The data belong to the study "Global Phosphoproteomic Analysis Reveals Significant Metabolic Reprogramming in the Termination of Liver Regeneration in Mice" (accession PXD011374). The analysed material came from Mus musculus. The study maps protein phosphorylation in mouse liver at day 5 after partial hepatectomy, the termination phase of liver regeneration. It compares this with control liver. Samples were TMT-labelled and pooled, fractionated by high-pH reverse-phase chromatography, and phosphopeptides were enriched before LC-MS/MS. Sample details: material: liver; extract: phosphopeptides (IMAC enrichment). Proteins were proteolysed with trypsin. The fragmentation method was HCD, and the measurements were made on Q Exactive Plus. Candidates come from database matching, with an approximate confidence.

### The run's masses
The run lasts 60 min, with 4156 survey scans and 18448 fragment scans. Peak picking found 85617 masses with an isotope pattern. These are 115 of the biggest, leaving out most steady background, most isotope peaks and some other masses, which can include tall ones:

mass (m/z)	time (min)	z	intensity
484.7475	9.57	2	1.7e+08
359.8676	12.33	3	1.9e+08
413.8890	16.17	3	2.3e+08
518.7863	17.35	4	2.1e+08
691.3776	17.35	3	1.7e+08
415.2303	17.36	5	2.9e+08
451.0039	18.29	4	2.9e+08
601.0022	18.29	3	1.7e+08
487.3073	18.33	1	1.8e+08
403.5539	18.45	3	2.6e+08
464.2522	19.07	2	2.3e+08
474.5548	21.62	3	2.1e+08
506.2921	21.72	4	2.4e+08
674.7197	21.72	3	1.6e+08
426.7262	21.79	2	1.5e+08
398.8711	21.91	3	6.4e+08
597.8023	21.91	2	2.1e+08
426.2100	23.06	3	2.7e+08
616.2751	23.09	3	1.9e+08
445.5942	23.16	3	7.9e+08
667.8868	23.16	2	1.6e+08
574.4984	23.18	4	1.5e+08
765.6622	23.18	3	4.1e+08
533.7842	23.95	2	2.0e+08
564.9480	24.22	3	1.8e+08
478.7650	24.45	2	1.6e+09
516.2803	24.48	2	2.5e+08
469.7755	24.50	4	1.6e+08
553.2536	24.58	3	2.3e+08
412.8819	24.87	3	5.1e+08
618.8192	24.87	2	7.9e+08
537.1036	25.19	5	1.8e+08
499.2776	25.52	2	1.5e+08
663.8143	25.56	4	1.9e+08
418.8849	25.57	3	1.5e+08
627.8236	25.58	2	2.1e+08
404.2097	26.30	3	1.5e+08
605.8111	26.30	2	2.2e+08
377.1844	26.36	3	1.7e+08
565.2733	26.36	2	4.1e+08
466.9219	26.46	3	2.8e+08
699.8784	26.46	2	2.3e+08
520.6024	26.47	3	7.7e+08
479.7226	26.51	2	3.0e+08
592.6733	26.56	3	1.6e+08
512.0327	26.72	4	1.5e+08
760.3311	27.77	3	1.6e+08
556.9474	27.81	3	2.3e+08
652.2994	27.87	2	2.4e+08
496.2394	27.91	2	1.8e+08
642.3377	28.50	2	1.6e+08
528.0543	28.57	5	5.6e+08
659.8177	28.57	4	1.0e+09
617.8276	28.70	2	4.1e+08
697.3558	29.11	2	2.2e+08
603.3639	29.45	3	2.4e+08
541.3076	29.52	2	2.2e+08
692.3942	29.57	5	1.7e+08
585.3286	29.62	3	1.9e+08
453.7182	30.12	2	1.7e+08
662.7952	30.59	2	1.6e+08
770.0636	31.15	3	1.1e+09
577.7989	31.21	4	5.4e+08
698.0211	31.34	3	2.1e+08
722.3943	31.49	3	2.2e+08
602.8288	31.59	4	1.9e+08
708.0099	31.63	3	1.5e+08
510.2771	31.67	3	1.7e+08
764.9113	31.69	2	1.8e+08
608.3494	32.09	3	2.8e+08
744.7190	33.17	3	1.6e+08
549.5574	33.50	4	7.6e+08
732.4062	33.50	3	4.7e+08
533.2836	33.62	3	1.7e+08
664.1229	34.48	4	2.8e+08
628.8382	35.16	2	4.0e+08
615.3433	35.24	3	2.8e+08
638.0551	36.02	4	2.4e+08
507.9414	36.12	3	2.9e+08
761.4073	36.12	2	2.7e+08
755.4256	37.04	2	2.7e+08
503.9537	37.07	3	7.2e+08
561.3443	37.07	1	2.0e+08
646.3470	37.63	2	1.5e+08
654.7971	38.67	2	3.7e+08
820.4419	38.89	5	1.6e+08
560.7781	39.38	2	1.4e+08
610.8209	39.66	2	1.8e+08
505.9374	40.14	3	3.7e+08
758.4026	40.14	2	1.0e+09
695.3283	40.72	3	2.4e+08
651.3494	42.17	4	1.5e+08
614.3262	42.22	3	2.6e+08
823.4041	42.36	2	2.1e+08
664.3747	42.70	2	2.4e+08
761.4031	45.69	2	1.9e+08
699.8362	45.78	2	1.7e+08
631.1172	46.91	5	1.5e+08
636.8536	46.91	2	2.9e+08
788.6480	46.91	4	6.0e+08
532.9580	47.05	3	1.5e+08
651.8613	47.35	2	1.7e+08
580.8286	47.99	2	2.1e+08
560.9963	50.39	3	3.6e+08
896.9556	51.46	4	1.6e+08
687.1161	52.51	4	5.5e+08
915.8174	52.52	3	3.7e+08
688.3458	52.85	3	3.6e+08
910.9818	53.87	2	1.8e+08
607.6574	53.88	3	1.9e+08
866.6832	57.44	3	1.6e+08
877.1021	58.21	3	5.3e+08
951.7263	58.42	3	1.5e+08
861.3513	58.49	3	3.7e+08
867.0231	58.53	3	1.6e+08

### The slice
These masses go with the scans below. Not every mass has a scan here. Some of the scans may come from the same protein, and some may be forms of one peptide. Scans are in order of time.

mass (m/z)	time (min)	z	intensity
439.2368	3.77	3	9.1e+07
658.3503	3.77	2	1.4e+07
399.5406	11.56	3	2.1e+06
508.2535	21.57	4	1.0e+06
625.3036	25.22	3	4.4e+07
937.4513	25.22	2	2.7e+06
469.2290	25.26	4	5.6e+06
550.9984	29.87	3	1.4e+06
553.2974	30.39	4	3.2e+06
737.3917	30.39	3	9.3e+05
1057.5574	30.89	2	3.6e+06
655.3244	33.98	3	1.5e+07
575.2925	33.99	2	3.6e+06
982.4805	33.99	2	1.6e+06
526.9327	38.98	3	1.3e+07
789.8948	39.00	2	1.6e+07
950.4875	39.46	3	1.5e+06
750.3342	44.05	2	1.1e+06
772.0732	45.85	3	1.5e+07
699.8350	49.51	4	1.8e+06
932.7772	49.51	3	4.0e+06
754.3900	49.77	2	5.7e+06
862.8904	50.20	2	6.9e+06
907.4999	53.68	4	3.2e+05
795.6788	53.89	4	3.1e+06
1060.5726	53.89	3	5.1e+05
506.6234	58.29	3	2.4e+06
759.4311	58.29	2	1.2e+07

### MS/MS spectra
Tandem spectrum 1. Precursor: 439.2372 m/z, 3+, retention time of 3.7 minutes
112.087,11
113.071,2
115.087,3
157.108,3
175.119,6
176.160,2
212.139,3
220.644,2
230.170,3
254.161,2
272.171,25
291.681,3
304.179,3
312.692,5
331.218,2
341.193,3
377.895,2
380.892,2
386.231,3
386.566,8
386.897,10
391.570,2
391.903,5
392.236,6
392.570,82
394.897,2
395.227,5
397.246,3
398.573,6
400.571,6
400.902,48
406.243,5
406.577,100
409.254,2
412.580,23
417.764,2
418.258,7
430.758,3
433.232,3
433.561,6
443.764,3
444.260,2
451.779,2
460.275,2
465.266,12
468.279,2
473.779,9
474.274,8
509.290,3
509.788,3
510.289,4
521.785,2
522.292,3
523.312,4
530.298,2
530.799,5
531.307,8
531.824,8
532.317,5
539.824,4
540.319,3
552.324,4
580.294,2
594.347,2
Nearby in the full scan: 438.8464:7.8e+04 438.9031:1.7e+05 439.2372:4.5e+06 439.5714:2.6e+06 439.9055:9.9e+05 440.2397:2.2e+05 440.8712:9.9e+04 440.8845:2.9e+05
Match: [+229.1629]-THRPRS[+79.9663]PR (prob. 0.99)
Explained peaks:
Imm-R-NH3: 112.087
y1-H2O+: 157.108
y1+: 175.119
whole tag: 230.170
y2-H2O+: 254.161
y2+: 272.171
b3-NH3++: 304.179
b3++: 312.692
b1+: 331.218
y3-H3PO4+: 341.193
precursor-H3PO4+++: 406.577
b5-NH3++: 430.758
precursor-H2O+++: 433.232
precursor-NH3+++: 433.561
y7-H3PO4++: 444.260
b2+: 468.279
b6-H3PO4++: 473.779
y5-H3PO4+: 594.347

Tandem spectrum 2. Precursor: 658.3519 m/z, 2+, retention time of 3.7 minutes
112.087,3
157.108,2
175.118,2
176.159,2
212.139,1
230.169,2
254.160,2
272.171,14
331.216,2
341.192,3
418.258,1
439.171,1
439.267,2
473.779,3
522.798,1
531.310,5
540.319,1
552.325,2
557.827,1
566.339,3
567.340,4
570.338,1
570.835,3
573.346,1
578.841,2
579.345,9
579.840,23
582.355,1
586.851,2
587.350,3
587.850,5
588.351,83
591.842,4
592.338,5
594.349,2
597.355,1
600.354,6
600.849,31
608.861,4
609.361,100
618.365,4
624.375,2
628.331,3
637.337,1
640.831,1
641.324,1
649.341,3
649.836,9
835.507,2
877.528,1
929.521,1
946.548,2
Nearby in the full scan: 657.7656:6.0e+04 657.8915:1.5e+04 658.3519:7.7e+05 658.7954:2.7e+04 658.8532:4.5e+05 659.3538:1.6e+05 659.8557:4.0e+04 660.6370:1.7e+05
Same neutral mass as scan 1, at another charge and at about the same time. Shared peaks include scan 1's b1+, y1+ and y2+.
Match: [+229.1629]-THRPRS[+79.9663]PR (prob. 0.99)
Explained peaks:
Imm-R-NH3: 112.087
y1-H2O+: 157.108
y1+: 175.118
whole tag: 230.169
y2-H2O+: 254.160
y2+: 272.171
b1+: 331.216
y3-H3PO4+: 341.192
y3+: 439.171
b5++: 439.267
b6-H3PO4++: 473.779
y5-H3PO4+: 594.349
precursor-H3PO4++: 609.361
b3+: 624.375
precursor-H2O++: 649.341
precursor-NH3++: 649.836
b5+: 877.528
b6-H3PO4+: 946.548

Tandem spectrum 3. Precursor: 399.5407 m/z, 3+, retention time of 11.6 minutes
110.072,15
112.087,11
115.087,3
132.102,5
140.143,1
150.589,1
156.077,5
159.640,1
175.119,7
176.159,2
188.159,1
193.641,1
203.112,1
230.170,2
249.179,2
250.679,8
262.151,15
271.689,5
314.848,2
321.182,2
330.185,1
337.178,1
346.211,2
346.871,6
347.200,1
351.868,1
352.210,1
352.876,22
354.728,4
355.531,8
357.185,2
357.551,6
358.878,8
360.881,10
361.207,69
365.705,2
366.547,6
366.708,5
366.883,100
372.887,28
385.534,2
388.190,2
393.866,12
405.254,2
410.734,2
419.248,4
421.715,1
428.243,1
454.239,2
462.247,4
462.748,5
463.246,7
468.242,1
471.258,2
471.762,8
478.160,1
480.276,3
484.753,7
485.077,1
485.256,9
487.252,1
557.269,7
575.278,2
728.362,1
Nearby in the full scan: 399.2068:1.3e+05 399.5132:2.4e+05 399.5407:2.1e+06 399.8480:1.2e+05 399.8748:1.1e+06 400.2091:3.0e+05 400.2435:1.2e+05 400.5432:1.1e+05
Match: no confident match

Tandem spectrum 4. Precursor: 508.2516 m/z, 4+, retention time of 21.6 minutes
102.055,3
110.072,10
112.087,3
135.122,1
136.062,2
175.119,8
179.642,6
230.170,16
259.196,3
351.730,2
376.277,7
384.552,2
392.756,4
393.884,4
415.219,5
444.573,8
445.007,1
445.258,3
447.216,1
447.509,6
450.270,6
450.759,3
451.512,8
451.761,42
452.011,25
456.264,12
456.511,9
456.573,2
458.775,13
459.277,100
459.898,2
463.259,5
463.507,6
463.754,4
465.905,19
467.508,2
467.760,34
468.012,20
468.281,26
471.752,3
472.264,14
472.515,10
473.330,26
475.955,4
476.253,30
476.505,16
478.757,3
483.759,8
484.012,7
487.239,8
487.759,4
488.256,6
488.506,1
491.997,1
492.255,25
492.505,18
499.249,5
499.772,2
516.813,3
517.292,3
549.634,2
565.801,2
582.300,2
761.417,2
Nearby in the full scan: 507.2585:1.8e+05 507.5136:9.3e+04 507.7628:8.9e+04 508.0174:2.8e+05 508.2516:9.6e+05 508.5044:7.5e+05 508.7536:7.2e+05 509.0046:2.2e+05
Match: [+229.1629]-RM[+15.9949]SSEGPPRM[+15.9949]S[+79.9663]PK[+229.1629] (prob. 0.70); [+229.1629]-RM[+15.9949]SS[+79.9663]EGPPRM[+15.9949]SPK[+229.1629] (prob. 0.10); [+229.1629]-RM[+15.9949]S[+79.9663]SEGPPRM[+15.9949]SPK[+229.1629] (prob. 0.10)
Explained peaks for the first candidate:
Imm-E: 102.055
Imm-R-NH3: 112.087
whole tag: 230.170
y1+: 376.277
b9+++: 415.219
b6++: 447.216
y2+: 473.330
precursor-H3PO4++++: 483.759
precursor-H3PO4++++ M+1: 484.012
b7-NH3++: 487.239
precursor-CH4SO++++: 492.255
precursor-CH4SO++++ M+1: 492.505

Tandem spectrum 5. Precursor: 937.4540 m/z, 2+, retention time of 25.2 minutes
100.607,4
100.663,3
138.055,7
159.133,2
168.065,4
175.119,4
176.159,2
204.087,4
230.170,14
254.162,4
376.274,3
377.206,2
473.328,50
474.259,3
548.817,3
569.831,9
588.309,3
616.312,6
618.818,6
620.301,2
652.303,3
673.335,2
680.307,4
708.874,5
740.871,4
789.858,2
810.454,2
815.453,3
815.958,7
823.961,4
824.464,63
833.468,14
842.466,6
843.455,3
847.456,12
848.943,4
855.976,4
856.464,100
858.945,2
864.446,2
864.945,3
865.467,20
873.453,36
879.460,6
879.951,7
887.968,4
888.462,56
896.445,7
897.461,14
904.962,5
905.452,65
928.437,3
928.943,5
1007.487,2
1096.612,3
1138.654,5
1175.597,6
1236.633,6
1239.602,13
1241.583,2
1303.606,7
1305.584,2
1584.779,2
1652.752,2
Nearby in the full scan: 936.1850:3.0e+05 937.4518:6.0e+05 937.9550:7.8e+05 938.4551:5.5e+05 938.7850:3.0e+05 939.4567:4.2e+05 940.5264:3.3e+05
Match: [+229.1629]-M[+15.9949]SSEGPPRM[+15.9949]S[+79.9663]PK[+229.1629] (prob. 0.90)
Explained peaks:
whole tag: 230.170
y1+: 376.274
b1+: 377.206
y2+: 473.328
y8-H3PO4++: 548.817
b4-CH4SO+: 616.312
b10-H3PO4++: 652.303
b5-CH4SO+: 673.335
b4+: 680.307
y5-CH4SO+: 879.460
precursor-H3PO4++: 888.462
precursor-CH4SO++: 905.452
precursor-H2O++: 928.437
precursor-NH3++: 928.943
y8-H3PO4+: 1096.612
b10-H3PO4+: 1303.606

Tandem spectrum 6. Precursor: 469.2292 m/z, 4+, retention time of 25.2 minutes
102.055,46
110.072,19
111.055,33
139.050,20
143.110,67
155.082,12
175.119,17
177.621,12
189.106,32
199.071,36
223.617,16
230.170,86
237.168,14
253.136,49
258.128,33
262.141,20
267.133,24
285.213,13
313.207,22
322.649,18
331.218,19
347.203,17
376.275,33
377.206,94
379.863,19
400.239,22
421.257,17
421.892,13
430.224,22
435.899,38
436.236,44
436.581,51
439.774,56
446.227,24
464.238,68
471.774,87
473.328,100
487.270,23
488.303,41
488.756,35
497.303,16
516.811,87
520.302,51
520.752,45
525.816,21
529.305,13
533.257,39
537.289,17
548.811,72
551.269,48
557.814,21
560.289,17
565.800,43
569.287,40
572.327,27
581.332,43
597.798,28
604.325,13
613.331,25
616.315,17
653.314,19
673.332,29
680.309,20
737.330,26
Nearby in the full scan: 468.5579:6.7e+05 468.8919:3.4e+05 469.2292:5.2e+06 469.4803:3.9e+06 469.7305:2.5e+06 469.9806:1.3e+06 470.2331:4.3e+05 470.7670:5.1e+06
Same neutral mass as scan 5, in a different charge state and at about the same time. Recurring here: scan 5's b1+, b4+, y1+ and y2+.
Match: [+229.1629]-M[+15.9949]SSEGPPRM[+15.9949]S[+79.9663]PK[+229.1629] (prob. 0.99)
Explained peaks:
Imm-E: 102.055
int(GP): 155.082
whole tag: 230.170
y2++: 237.168
y1+: 376.275
b1+: 377.206
y7+++: 379.863
b2-CH4SO+: 400.239
b2-H2O+: 446.227
b2+: 464.238
y6-H3PO4++: 471.774
y2+: 473.328
b3-CH4SO+: 487.270
y7-H3PO4++: 520.302
b3-H2O+: 533.257
y7-CH4SO++: 537.289
y8-H3PO4++: 548.811
b3+: 551.269
y8-CH4SO++: 565.800
y7++: 569.287
y8++: 597.798
y9-H3PO4++: 613.331
b4-CH4SO+: 616.315
y9-H2O++: 653.314
b5-CH4SO+: 673.332
b4+: 680.309
b5+: 737.330

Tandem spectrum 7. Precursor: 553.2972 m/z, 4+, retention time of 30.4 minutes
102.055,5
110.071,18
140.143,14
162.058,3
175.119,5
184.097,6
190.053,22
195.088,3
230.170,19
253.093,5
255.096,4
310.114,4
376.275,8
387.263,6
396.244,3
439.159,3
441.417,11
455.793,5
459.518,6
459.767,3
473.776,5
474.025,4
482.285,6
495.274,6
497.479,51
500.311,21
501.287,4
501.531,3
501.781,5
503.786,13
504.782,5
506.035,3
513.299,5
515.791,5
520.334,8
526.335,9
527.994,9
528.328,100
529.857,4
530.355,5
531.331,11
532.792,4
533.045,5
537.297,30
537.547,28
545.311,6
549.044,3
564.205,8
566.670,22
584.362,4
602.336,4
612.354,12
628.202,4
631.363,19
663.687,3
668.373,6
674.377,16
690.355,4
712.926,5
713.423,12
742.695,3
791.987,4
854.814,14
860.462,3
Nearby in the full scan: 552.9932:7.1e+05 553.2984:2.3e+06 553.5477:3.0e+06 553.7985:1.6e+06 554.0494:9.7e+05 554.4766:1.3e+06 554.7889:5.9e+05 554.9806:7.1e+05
Match: [+42.0106]-M[+15.9949]EGHDPK[+229.1629]EPEQLRK[+229.1629] (prob. 0.99)
Explained peaks:
Imm-E: 102.055
Imm-H: 110.071
a1+: 162.058
b1+: 190.053
whole tag: 230.170
b2-CH4SO+: 255.096
int(GHD): 310.114
y1+: 376.275
y4++: 387.263
int(EGHD): 439.159
y11++++: 459.518
y11++++ M+1: 459.767
y12++++: 473.776
y12++++ M+1: 474.025
y6++: 500.311
y13++++: 506.035
y9+++: 528.328
precursor-CH4SO++++: 537.297
precursor-CH4SO++++ M+1: 537.547
precursor-NH3++++: 549.044
b5-CH4SO+: 564.205
y10+++: 566.670
int(PK[+229.1629]E): 584.362
y11+++: 612.354
b5+: 628.202
y12+++: 631.363
y13+++: 674.377
y9++: 791.987

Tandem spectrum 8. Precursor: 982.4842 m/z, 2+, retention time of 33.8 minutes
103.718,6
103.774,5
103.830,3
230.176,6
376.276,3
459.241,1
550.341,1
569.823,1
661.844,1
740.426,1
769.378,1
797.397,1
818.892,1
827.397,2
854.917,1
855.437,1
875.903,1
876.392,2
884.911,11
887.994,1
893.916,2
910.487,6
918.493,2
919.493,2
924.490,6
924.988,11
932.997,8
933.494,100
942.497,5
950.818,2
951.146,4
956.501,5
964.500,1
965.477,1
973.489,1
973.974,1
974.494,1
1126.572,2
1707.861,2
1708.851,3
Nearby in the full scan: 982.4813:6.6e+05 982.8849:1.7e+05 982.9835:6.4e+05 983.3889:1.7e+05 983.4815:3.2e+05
Match: [+229.1629]-VAS[+79.9663]RDTDLSC[+57.0215]SSK[+229.1629] (prob. 0.95)
Explained peaks:
y1+: 376.276
y3+: 550.341
b5-H3PO4+: 740.426
y12-H3PO4++: 769.378
y5+: 797.397
y6+: 910.487
precursor-H3PO4++: 933.494
b7-H3PO4+: 956.501
precursor-NH3++: 973.974
y8+: 1126.572

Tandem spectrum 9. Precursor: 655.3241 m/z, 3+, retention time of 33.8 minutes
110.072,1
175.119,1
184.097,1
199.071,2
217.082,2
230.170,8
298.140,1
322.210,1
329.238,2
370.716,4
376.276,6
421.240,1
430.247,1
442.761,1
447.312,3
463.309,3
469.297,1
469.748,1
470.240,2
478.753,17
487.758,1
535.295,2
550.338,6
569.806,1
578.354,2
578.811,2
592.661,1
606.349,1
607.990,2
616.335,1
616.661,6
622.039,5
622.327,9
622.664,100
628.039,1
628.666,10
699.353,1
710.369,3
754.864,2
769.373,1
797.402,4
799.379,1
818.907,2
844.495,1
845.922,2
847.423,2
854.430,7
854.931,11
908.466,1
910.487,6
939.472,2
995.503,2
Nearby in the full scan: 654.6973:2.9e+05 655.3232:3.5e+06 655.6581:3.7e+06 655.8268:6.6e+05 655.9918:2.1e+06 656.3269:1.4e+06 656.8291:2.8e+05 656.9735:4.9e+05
Same neutral mass as scan 8, in a different charge state and at about the same time. Shared peaks include scan 8's y1+, y3+, y5+ and y6+.
Match: [+229.1629]-VAS[+79.9663]RDTDLSC[+57.0215]SSK[+229.1629] (prob. 0.90); [+229.1629]-VASRDT[+79.9663]DLSC[+57.0215]SSK[+229.1629] (prob. 0.05)
Explained peaks for the first candidate:
int(DT-H2O): 199.071
int(DT): 217.082
whole tag: 230.170
b1+: 329.238
b5-H3PO4++: 370.716
y1+: 376.276
b6-H3PO4++: 421.240
y2+: 463.309
b3-H3PO4+: 469.297
b7-H3PO4++: 478.753
b8-H3PO4++: 535.295
y3+: 550.338
b9-H3PO4++: 578.811
precursor-H3PO4+++: 622.664
y10++: 699.353
y4+: 710.369
y12-H3PO4++: 769.373
y5+: 797.402
y6+: 910.487

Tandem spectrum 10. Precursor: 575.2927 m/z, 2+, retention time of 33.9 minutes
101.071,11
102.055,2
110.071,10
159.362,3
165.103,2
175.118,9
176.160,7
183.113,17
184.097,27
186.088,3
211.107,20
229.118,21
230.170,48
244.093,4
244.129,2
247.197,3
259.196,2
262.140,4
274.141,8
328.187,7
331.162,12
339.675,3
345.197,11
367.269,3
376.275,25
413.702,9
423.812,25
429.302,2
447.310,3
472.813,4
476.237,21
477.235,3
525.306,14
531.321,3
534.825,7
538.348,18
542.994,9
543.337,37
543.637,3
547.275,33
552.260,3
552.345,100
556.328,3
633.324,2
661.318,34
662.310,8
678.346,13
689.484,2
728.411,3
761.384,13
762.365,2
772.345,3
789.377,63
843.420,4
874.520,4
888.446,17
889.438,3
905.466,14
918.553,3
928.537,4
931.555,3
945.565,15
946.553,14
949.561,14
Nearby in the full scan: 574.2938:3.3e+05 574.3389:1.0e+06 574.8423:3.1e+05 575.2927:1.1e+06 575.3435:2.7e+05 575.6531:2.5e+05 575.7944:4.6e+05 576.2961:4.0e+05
Match: no reliable match

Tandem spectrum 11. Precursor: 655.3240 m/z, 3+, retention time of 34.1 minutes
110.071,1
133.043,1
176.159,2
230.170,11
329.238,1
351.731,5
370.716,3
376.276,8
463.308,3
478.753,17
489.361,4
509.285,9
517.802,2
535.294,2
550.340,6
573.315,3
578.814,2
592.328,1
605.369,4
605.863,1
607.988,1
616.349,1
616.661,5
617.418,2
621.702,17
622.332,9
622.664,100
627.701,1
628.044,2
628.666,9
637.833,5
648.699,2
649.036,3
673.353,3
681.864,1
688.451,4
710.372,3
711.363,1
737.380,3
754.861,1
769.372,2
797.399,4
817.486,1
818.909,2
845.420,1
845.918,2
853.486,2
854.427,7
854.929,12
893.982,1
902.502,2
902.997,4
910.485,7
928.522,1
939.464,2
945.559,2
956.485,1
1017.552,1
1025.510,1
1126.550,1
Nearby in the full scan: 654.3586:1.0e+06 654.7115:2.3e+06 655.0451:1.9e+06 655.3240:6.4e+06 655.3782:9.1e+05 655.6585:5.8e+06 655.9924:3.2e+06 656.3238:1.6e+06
The same precursor as scan 9 and at about the same time. The peaks in common include that scan's b1+, y1+, y2+, y3+, y4+, y5+ and y6+.
Match: [+229.1629]-VAS[+79.9663]RDTDLSC[+57.0215]SSK[+229.1629] (prob. 0.95)
Explained peaks:
Imm-C(cam): 133.043
whole tag: 230.170
b1+: 329.238
b5-H3PO4++: 370.716
y1+: 376.276
y2+: 463.308
b7-H3PO4++: 478.753
b8-H3PO4++: 535.294
y3+: 550.340
b9-H3PO4++: 578.814
precursor-H3PO4+++: 622.664
y4+: 710.372
y12-H3PO4++: 769.372
y5+: 797.399
y6+: 910.485
y7+: 1025.510

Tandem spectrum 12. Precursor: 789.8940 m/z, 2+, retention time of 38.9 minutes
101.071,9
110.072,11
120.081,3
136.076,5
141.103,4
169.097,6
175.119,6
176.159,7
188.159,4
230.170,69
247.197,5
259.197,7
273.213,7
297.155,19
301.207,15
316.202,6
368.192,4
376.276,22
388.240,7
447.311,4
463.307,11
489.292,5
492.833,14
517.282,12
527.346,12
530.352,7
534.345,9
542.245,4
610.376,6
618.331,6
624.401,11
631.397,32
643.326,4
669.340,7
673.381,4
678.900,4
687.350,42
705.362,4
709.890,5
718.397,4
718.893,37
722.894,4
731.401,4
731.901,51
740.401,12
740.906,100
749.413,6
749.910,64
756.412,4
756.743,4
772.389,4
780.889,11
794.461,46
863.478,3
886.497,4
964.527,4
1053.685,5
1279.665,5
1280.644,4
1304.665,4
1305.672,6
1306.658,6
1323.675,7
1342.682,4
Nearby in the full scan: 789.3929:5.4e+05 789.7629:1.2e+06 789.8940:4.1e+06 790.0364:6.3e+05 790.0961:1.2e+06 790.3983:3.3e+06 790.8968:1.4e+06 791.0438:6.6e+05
Match: [+229.1629]-ASETS[+79.9663]PSFSK[+229.1629] (prob. 0.98)
Explained peaks:
Imm-F: 120.081
whole tag: 230.170
a1+: 273.213
b1+: 301.207
y1+: 376.276
b2+: 388.240
y2+: 463.307
a3+: 489.292
b3+: 517.282
y3+: 610.376
b4+: 618.331
b5-H3PO4+: 687.350
precursor-H3PO4++: 740.906
precursor-H2O++: 780.889
y5+: 794.461
y6-H3PO4+: 863.478
y7-H3PO4+: 964.527

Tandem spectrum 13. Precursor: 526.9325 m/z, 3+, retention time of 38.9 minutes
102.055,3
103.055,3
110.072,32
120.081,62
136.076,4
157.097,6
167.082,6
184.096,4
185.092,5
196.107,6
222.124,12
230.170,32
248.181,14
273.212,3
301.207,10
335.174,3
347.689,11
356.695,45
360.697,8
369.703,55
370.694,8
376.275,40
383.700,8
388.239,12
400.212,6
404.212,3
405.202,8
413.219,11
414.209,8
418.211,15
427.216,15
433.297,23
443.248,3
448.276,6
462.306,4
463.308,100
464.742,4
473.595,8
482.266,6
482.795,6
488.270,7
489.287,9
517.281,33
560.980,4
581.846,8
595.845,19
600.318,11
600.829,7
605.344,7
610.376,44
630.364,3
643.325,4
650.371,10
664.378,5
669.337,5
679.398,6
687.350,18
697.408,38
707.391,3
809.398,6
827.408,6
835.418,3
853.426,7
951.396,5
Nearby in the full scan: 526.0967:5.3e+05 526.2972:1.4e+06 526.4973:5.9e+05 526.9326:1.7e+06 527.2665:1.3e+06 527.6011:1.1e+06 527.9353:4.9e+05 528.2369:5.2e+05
The same neutral mass as scan 12, in a different charge state and at about the same time. The peaks in common include scan 12's b1+, b2+, b3+, y1+, y2+ and y3+.
Match: [+229.1629]-ASETS[+79.9663]PSFSK[+229.1629] (prob. 0.70); [+229.1629]-ASET[+79.9663]SPSFSK[+229.1629] (prob. 0.30)
Explained peaks for the first candidate:
Imm-E: 102.055
Imm-F: 120.081
int(PS-CO): 157.097
int(PS-H2O): 167.082
int(PS): 185.092
whole tag: 230.170
a1+: 273.212
b1+: 301.207
y1+: 376.275
b2+: 388.239
y2+: 463.308
a3+: 489.287
b3+: 517.281
b4-H2O+: 600.318
y3+: 610.376
y4-H2O+: 679.398
b5-H3PO4+: 687.350
y4+: 697.408
b7-H2O+: 951.396

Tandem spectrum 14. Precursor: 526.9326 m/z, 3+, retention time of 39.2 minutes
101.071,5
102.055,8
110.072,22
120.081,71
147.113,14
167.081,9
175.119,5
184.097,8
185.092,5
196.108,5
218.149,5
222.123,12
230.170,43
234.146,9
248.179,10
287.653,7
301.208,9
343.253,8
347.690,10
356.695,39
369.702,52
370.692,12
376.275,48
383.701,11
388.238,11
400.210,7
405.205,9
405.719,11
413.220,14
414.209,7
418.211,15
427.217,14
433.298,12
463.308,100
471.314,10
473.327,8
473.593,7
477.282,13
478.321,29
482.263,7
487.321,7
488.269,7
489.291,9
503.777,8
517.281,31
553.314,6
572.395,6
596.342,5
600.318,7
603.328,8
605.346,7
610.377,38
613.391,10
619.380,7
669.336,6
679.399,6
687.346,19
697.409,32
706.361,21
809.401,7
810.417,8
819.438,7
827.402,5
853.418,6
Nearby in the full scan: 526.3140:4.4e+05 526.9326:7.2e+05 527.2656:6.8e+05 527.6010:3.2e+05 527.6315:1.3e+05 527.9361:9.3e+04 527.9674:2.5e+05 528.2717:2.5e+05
The same neutral mass as scan 12, in a different charge state and at about the same time. Shared peaks include scan 12's b1+, b2+, b3+, y1+, y2+ and y3+.
Match: [+229.1629]-ASETS[+79.9663]PSFSK[+229.1629] (prob. 0.75); [+229.1629]-ASET[+79.9663]SPSFSK[+229.1629] (prob. 0.20)
Explained peaks for the first candidate:
Imm-E: 102.055
Imm-F: 120.081
whole tag: 230.170
b1+: 301.208
y1+: 376.275
b2+: 388.238
y2+: 463.308
a3+: 489.291
b3+: 517.281
b4-H2O+: 600.318
y3+: 610.377
y4-H2O+: 679.399
b5-H3PO4+: 687.346
y4+: 697.409

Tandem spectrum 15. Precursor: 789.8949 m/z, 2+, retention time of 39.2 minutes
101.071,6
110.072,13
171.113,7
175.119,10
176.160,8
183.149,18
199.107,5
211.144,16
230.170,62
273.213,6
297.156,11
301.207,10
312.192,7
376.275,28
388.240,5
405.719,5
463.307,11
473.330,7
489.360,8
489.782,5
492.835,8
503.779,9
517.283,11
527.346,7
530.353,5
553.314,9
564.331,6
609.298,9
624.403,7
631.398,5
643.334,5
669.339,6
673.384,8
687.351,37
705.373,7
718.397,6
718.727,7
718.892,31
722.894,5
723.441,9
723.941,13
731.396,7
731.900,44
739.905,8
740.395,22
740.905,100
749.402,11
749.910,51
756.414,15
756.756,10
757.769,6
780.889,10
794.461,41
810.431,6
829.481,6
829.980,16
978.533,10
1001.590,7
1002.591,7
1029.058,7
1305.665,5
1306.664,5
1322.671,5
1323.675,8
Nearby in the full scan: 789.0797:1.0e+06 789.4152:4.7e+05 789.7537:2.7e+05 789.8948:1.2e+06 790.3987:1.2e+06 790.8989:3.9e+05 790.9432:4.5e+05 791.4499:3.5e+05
The same precursor as scan 12 and at about the same time. The peaks in common include that scan's b1+, b2+, b3+, y1+, y2+ and y5+.
Match: [+229.1629]-ASETS[+79.9663]PSFSK[+229.1629] (prob. 0.85); [+229.1629]-ASET[+79.9663]SPSFSK[+229.1629] (prob. 0.10)
Explained peaks for the first candidate:
whole tag: 230.170
a1+: 273.213
b1+: 301.207
y1+: 376.275
b2+: 388.240
y2+: 463.307
b3+: 517.283
b5-H3PO4+: 687.351
precursor-H3PO4++: 740.905
precursor-H2O++: 780.889
y5+: 794.461

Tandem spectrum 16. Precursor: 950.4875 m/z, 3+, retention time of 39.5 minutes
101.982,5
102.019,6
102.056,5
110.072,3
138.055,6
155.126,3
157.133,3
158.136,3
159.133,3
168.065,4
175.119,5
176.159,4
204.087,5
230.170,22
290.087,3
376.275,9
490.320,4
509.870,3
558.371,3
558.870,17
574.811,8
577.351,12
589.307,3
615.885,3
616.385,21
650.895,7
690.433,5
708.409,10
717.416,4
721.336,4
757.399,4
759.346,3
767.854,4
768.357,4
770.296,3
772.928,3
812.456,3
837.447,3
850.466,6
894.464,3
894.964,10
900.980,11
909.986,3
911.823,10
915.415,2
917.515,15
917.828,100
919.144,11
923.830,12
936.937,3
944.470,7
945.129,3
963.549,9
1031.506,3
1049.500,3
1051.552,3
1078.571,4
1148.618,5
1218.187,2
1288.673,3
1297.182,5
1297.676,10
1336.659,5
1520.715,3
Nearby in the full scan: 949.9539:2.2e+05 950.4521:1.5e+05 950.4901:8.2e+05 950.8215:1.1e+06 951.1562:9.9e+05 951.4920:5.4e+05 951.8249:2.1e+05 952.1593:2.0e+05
Match: [+229.1629]-K[+229.1629]K[+229.1629]GDDS[+79.9663]DEEDLC[+57.0215]ISNK[+229.1629] (prob. 0.99)
Explained peaks:
Imm-E: 102.056
whole tag: 230.170
y1+: 376.275
y2+: 490.320
b4++: 558.870
y3+: 577.351
b5++: 616.385
b6-H3PO4++: 650.895
y4+: 690.433
b7-H3PO4++: 708.409
b7++: 757.399
b8-H3PO4++: 772.928
b9-H3PO4++: 837.447
y5+: 850.466
b10-H3PO4++: 894.964
precursor-H3PO4+++: 917.828
y6+: 963.549
y7+: 1078.571
y9+: 1336.659
y11-H3PO4+: 1520.715

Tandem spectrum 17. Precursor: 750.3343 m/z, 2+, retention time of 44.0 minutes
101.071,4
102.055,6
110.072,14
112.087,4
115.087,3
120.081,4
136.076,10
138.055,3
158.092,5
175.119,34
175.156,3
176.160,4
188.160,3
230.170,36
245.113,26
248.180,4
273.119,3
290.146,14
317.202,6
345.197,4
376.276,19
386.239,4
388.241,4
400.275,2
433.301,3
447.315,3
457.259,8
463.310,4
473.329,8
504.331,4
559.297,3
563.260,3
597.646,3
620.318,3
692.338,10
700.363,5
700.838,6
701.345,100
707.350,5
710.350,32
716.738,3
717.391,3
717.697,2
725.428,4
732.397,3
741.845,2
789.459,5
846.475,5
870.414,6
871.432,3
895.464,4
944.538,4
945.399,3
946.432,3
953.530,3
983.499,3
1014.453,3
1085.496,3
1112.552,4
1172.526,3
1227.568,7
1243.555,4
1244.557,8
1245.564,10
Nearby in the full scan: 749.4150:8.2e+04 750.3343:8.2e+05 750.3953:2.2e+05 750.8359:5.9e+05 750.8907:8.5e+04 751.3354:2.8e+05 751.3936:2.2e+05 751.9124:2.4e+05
Match: [+229.1629]-SAS[+79.9663]YSYLEDR (prob. 0.70); [+229.1629]-SASYS[+79.9663]YLEDR (prob. 0.30)
Explained peaks for the first candidate:
Imm-E: 102.055
Imm-R-NH3: 112.087
Imm-Y: 136.076
y1-NH3+: 158.092
y1+: 175.119
whole tag: 230.170
y2-NH3+: 273.119
y2+: 290.146
b1+: 317.202
b2+: 388.241
b3-H3PO4+: 457.259
b4-H3PO4+: 620.318
precursor-H3PO4++: 701.345
b5-H3PO4+: 707.350
b6-H3PO4+: 870.414
b7-H3PO4+: 983.499
y8-H3PO4+: 1014.453
y9-H3PO4+: 1085.496
b8-H3PO4+: 1112.552
b9-H3PO4+: 1227.568

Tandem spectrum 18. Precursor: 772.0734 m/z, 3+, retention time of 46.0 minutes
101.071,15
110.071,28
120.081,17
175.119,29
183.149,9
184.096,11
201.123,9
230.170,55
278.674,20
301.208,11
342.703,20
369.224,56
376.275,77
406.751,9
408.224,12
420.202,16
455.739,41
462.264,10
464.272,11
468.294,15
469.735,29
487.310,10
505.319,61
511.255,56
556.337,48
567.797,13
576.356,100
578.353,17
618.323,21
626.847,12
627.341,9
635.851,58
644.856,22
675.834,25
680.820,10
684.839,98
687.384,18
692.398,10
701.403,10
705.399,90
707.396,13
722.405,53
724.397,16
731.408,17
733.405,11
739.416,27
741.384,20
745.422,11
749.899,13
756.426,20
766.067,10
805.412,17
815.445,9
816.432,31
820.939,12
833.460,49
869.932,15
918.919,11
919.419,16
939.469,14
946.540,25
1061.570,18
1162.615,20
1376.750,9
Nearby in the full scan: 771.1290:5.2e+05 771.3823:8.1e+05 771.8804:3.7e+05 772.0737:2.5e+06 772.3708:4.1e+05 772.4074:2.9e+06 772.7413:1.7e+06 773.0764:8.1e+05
Match: [+229.1629]-RST[+79.9663]QGVTLTDLQEAEK[+229.1629] (prob. 0.50); [+229.1629]-RS[+79.9663]TQGVTLTDLQEAEK[+229.1629] (prob. 0.45)
Explained peaks for the first candidate:
Imm-Q: 101.071
int(VT): 201.123
whole tag: 230.170
b3-H3PO4++: 278.674
b4-H3PO4++: 342.703
y1+: 376.275
y5-H2O++: 408.224
b5++: 420.202
b6++: 469.735
y2-H2O+: 487.310
y2+: 505.319
b7-H2O++: 511.255
b3-H3PO4+: 556.337
b8-H2O++: 567.797
y3+: 576.356
b9-H2O++: 618.323
b10-H3PO4++: 635.851
b10-H2O++: 675.834
b10++: 684.839
y4-H2O+: 687.384
b11-H3PO4++: 692.398
y4+: 705.399
precursor-H3PO4+++: 739.416
b11++: 741.384
b12-H3PO4++: 756.426
precursor-H2O+++: 766.067
b12++: 805.412
y5-H2O+: 815.445
y5-NH3+: 816.432
b13-H3PO4++: 820.939
y5+: 833.460
b13++: 869.932
y6+: 946.540
y7+: 1061.570
y8+: 1162.615
y10+: 1376.750

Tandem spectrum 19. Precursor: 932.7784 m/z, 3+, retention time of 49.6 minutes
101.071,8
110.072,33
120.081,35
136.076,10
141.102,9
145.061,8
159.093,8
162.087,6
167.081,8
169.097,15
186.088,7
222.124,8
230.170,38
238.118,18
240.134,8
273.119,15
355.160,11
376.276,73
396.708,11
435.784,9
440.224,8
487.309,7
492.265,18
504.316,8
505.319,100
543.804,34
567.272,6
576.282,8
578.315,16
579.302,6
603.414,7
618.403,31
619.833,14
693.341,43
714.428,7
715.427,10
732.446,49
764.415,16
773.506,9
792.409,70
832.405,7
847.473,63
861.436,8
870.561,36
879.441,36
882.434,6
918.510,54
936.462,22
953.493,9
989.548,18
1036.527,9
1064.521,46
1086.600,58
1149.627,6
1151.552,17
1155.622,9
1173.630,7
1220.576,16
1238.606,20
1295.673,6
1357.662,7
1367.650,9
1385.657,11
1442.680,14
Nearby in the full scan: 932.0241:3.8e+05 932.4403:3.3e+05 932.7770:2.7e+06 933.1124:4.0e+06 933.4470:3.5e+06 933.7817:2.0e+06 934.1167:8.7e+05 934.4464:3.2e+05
Match: [+229.1629]-FDSNVSGQSSFGTS[+79.9663]PAADNIEK[+229.1629] (prob. 0.95)
Explained peaks:
Imm-Q: 101.071
Imm-F: 120.081
int(PA-CO): 141.102
int(SG): 145.061
int(PA): 169.097
int(GQ): 186.088
whole tag: 230.170
int(PAA): 240.134
int(SGQ): 273.119
int(PAAD): 355.160
y1+: 376.276
y2-H2O+: 487.309
b2+: 492.265
y2+: 505.319
y8++: 543.804
y9-H3PO4++: 578.315
b3+: 579.302
y3+: 618.403
b4+: 693.341
y4+: 732.446
a5+: 764.415
b5+: 792.409
y5+: 847.473
b6-H2O+: 861.436
b6+: 879.441
y6+: 918.510
b7+: 936.462
y7+: 989.548
a8+: 1036.527
b8+: 1064.521
y8+: 1086.600
b9+: 1151.552
y9-H3PO4+: 1155.622
b10-H2O+: 1220.576
a11+: 1357.662
b11-H2O+: 1367.650
b11+: 1385.657
b12+: 1442.680

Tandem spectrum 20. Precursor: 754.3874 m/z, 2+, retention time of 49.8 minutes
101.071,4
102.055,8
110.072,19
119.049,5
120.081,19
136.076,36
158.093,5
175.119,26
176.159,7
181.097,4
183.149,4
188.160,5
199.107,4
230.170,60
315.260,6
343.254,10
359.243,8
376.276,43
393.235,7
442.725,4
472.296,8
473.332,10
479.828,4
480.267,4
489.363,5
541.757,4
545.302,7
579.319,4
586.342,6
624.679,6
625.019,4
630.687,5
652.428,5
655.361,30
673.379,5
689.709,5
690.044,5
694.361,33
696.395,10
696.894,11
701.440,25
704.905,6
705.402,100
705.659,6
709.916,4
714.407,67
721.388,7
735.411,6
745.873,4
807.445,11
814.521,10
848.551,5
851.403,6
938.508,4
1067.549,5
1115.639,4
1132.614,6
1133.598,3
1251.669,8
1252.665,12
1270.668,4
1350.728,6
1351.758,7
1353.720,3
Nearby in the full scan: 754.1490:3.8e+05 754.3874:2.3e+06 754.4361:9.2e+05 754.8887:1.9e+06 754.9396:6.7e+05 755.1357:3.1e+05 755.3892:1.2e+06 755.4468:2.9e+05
Match: [+229.1629]-LENS[+79.9663]PLGEALR (prob. 0.75)
Explained peaks:
Imm-E: 102.055
y1-NH3+: 158.093
y1+: 175.119
whole tag: 230.170
a1+: 315.260
b1+: 343.254
y3+: 359.243
b2+: 472.296
y5+: 545.302
b3+: 586.342
b4-H3PO4+: 655.361
precursor-H3PO4++: 705.402
precursor-NH3++: 745.873
y9-H3PO4+: 938.508
y10-H3PO4+: 1067.549
Probably mixed in: [+229.1629]-YSVDIPLDK[+229.1629] (2+), giving y1+ 376.276, b2+ 480.267, b4+ 694.361, y4+ 701.440, b5+ 807.445, y5+ 814.521, b8+ 1132.614

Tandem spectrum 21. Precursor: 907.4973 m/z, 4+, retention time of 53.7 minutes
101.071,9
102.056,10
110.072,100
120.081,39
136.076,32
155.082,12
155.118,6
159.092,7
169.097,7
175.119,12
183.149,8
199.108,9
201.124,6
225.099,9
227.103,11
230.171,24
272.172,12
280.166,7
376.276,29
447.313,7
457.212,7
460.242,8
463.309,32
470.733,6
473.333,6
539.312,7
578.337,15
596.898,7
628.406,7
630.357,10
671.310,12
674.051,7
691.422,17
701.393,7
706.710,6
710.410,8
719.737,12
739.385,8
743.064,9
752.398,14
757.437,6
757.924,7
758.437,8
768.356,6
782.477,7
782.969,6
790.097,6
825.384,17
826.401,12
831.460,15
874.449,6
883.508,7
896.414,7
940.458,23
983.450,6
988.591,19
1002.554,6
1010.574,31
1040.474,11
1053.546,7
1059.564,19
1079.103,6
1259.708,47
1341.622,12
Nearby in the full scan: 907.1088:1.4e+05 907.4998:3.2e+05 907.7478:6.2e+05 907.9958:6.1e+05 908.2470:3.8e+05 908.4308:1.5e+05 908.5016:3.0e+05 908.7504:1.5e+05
Match: [+229.1629]-SRPGRPQS[+79.9663]LILFPIMDHLPSSPTVIDSK[+229.1629] (prob. 0.55); [+229.1629]-S[+79.9663]RPGRPQSLILFPIMDHLPSSPTVIDSK[+229.1629] (prob. 0.35)
Explained peaks for the first candidate:
Imm-Q: 101.071
Imm-H: 110.072
Imm-F: 120.081
int(PG): 155.082
int(PT): 199.108
int(TV): 201.124
whole tag: 230.171
y1+: 376.276
int(PIMD): 457.212
y2+: 463.309
b8-H3PO4++: 539.312
y3+: 578.337
y10++: 630.357
y4+: 691.422
b16+++: 706.710
b17+++: 752.398
b11++: 757.924
b12-H3PO4++: 782.477
b18+++: 790.097
b12++: 831.460
y7+: 988.591
b16-H3PO4++: 1010.574
b16++: 1059.564
b17-H3PO4++: 1079.103
y10+: 1259.708

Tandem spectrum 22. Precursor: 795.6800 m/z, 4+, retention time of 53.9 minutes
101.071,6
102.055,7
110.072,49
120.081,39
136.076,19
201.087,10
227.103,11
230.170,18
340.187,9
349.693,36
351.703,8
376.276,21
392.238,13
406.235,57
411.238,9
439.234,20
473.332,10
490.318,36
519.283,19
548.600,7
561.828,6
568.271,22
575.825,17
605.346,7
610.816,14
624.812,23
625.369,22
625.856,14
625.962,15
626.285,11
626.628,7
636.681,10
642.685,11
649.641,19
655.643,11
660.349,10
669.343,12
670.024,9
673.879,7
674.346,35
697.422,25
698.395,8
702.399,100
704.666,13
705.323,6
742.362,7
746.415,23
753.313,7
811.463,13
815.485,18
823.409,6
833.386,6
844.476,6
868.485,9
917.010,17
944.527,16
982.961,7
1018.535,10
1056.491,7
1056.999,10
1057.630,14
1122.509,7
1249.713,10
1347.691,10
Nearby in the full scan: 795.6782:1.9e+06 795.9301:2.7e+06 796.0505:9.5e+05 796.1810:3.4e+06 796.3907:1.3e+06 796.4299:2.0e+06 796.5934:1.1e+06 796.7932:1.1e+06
Match: [+229.1629]-RENS[+79.9663]LPEIVPPPFHTVLELPDNK[+229.1629] (prob. 0.99)
Explained peaks:
Imm-E: 102.055
Imm-H: 110.072
Imm-F: 120.081
int(PE): 227.103
whole tag: 230.170
int(LPE): 340.187
b4-H3PO4++: 349.693
y4++: 351.703
y1+: 376.276
b5-H3PO4++: 406.235
int(PPPF): 439.234
y2+: 490.318
b7-H3PO4++: 519.283
b7++: 568.271
b8-H3PO4++: 575.825
y3+: 605.346
b8++: 624.812
b10-H3PO4++: 673.879
b9++: 674.346
y4+: 702.399
b5-H3PO4+: 811.463
y5+: 815.485
b13-H3PO4++: 844.476
y13++: 868.485
y14++: 917.010
y6+: 944.527
b9-H3PO4+: 1249.713
b9+: 1347.691

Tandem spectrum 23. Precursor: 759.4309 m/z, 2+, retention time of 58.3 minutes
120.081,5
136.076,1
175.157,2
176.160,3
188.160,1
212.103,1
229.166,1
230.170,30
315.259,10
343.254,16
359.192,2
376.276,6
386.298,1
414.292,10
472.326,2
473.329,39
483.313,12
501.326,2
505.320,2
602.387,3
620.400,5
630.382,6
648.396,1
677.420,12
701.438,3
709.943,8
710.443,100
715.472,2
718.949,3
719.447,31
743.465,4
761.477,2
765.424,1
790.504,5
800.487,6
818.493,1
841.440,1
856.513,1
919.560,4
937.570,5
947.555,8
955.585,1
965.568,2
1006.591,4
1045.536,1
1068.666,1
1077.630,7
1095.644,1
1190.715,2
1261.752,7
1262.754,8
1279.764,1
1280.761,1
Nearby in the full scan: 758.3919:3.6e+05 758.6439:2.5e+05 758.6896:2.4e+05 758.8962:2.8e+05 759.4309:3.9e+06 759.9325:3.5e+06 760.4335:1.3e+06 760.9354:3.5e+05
Match: [+229.1629]-IAS[+79.9663]FLGFPK[+229.1629] (prob. 0.99)
Explained peaks:
Imm-F: 120.081
whole tag: 230.170
a1+: 315.259
b1+: 343.254
y1+: 376.276
a2+: 386.298
b2+: 414.292
y2+: 473.329
b3-H3PO4+: 483.313
y3-H2O+: 602.387
y3+: 620.400
b4-H3PO4+: 630.382
y4+: 677.420
precursor-H3PO4++: 710.443
b5-H3PO4+: 743.465
y5+: 790.504
b6-H3PO4+: 800.487
b5+: 841.440
y6+: 937.570
b7-H3PO4+: 947.555
y7-H3PO4+: 1006.591
b7+: 1045.536
y8-H3PO4+: 1077.630

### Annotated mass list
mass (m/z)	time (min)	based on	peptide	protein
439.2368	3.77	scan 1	[+229.1629]-THRPRS[+79.9663]PR	Atxn2
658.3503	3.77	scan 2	[+229.1629]-THRPRS[+79.9663]PR	Atxn2
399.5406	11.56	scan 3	no label	-
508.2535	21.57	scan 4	[+229.1629]-RM[+15.9949]SSEGPPRM[+15.9949]S[+79.9663]PK[+229.1629] (site uncertain)	Atxn2
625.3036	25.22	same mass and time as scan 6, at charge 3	[+229.1629]-M[+15.9949]SSEGPPRM[+15.9949]S[+79.9663]PK[+229.1629]	Atxn2
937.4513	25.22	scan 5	[+229.1629]-M[+15.9949]SSEGPPRM[+15.9949]S[+79.9663]PK[+229.1629]	Atxn2
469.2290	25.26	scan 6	[+229.1629]-M[+15.9949]SSEGPPRM[+15.9949]S[+79.9663]PK[+229.1629]	Atxn2
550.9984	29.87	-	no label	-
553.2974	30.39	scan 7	[+42.0106]-M[+15.9949]EGHDPK[+229.1629]EPEQLRK[+229.1629]	a variant or close relative of Hnrnpa3
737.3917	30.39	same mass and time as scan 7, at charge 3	[+42.0106]-M[+15.9949]EGHDPK[+229.1629]EPEQLRK[+229.1629]	a variant or close relative of Hnrnpa3
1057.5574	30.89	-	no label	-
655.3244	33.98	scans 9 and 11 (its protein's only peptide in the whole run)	[+229.1629]-VAS[+79.9663]RDTDLSC[+57.0215]SSK[+229.1629]	Ehbp1l1 (rests on one peptide)
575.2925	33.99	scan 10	no label	-
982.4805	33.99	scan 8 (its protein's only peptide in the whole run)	[+229.1629]-VAS[+79.9663]RDTDLSC[+57.0215]SSK[+229.1629]	Ehbp1l1 (rests on one peptide)
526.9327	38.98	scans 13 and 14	[+229.1629]-ASETS[+79.9663]PSFSK[+229.1629] (site uncertain)	Atxn2
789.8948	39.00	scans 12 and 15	[+229.1629]-ASETS[+79.9663]PSFSK[+229.1629]	Atxn2
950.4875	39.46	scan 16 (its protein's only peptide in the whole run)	[+229.1629]-K[+229.1629]K[+229.1629]GDDS[+79.9663]DEEDLC[+57.0215]ISNK[+229.1629]	Stard13 (rests on one peptide)
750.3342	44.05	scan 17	[+229.1629]-SAS[+79.9663]YSYLEDR (site uncertain)	Ppp1r12a
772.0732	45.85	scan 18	[+229.1629]-RST[+79.9663]QGVTLTDLQEAEK[+229.1629] (site uncertain)	Ppp1r12a (or a close relative)
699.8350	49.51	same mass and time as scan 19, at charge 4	[+229.1629]-FDSNVSGQSSFGTS[+79.9663]PAADNIEK[+229.1629]	Ociad1
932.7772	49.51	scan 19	[+229.1629]-FDSNVSGQSSFGTS[+79.9663]PAADNIEK[+229.1629]	Ociad1
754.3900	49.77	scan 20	[+229.1629]-LENS[+79.9663]PLGEALR (uncertain)	Ociad1, if the peptide is right
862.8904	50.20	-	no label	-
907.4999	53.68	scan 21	[+229.1629]-SRPGRPQS[+79.9663]LILFPIMDHLPSSPTVIDSK[+229.1629] (site uncertain)	Arhgap31
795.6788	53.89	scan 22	[+229.1629]-RENS[+79.9663]LPEIVPPPFHTVLELPDNK[+229.1629]	Arhgap31
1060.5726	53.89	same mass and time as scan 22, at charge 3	[+229.1629]-RENS[+79.9663]LPEIVPPPFHTVLELPDNK[+229.1629]	Arhgap31
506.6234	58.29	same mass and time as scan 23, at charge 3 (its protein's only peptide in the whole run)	[+229.1629]-IAS[+79.9663]FLGFPK[+229.1629]	Parp14 (rests on one peptide)
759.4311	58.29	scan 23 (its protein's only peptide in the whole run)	[+229.1629]-IAS[+79.9663]FLGFPK[+229.1629]	Parp14 (rests on one peptide)

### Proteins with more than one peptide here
- Scans 1, 2, 4, 5, 6, 12, 13, 14 and 15: 4 peptides of Ataxin-2 (Atxn2, O70305). These scans cover residues 583-595, 656-663 and 737-746 of its 1285 residues.
- Scans 17 and 18: 2 peptides of Protein phosphatase 1 regulatory subunit 12A (Ppp1r12a, Q9DBR7). These scans cover residues 692-707 and 907-916 of its 1029 residues. 1 of the peptides could also come from a close relative.
- Scans 21 and 22: 2 peptides of Rho GTPase-activating protein 31 (Arhgap31, A6X8Z5). These scans cover residues 269-291 and 1324-1351 of its 1425 residues.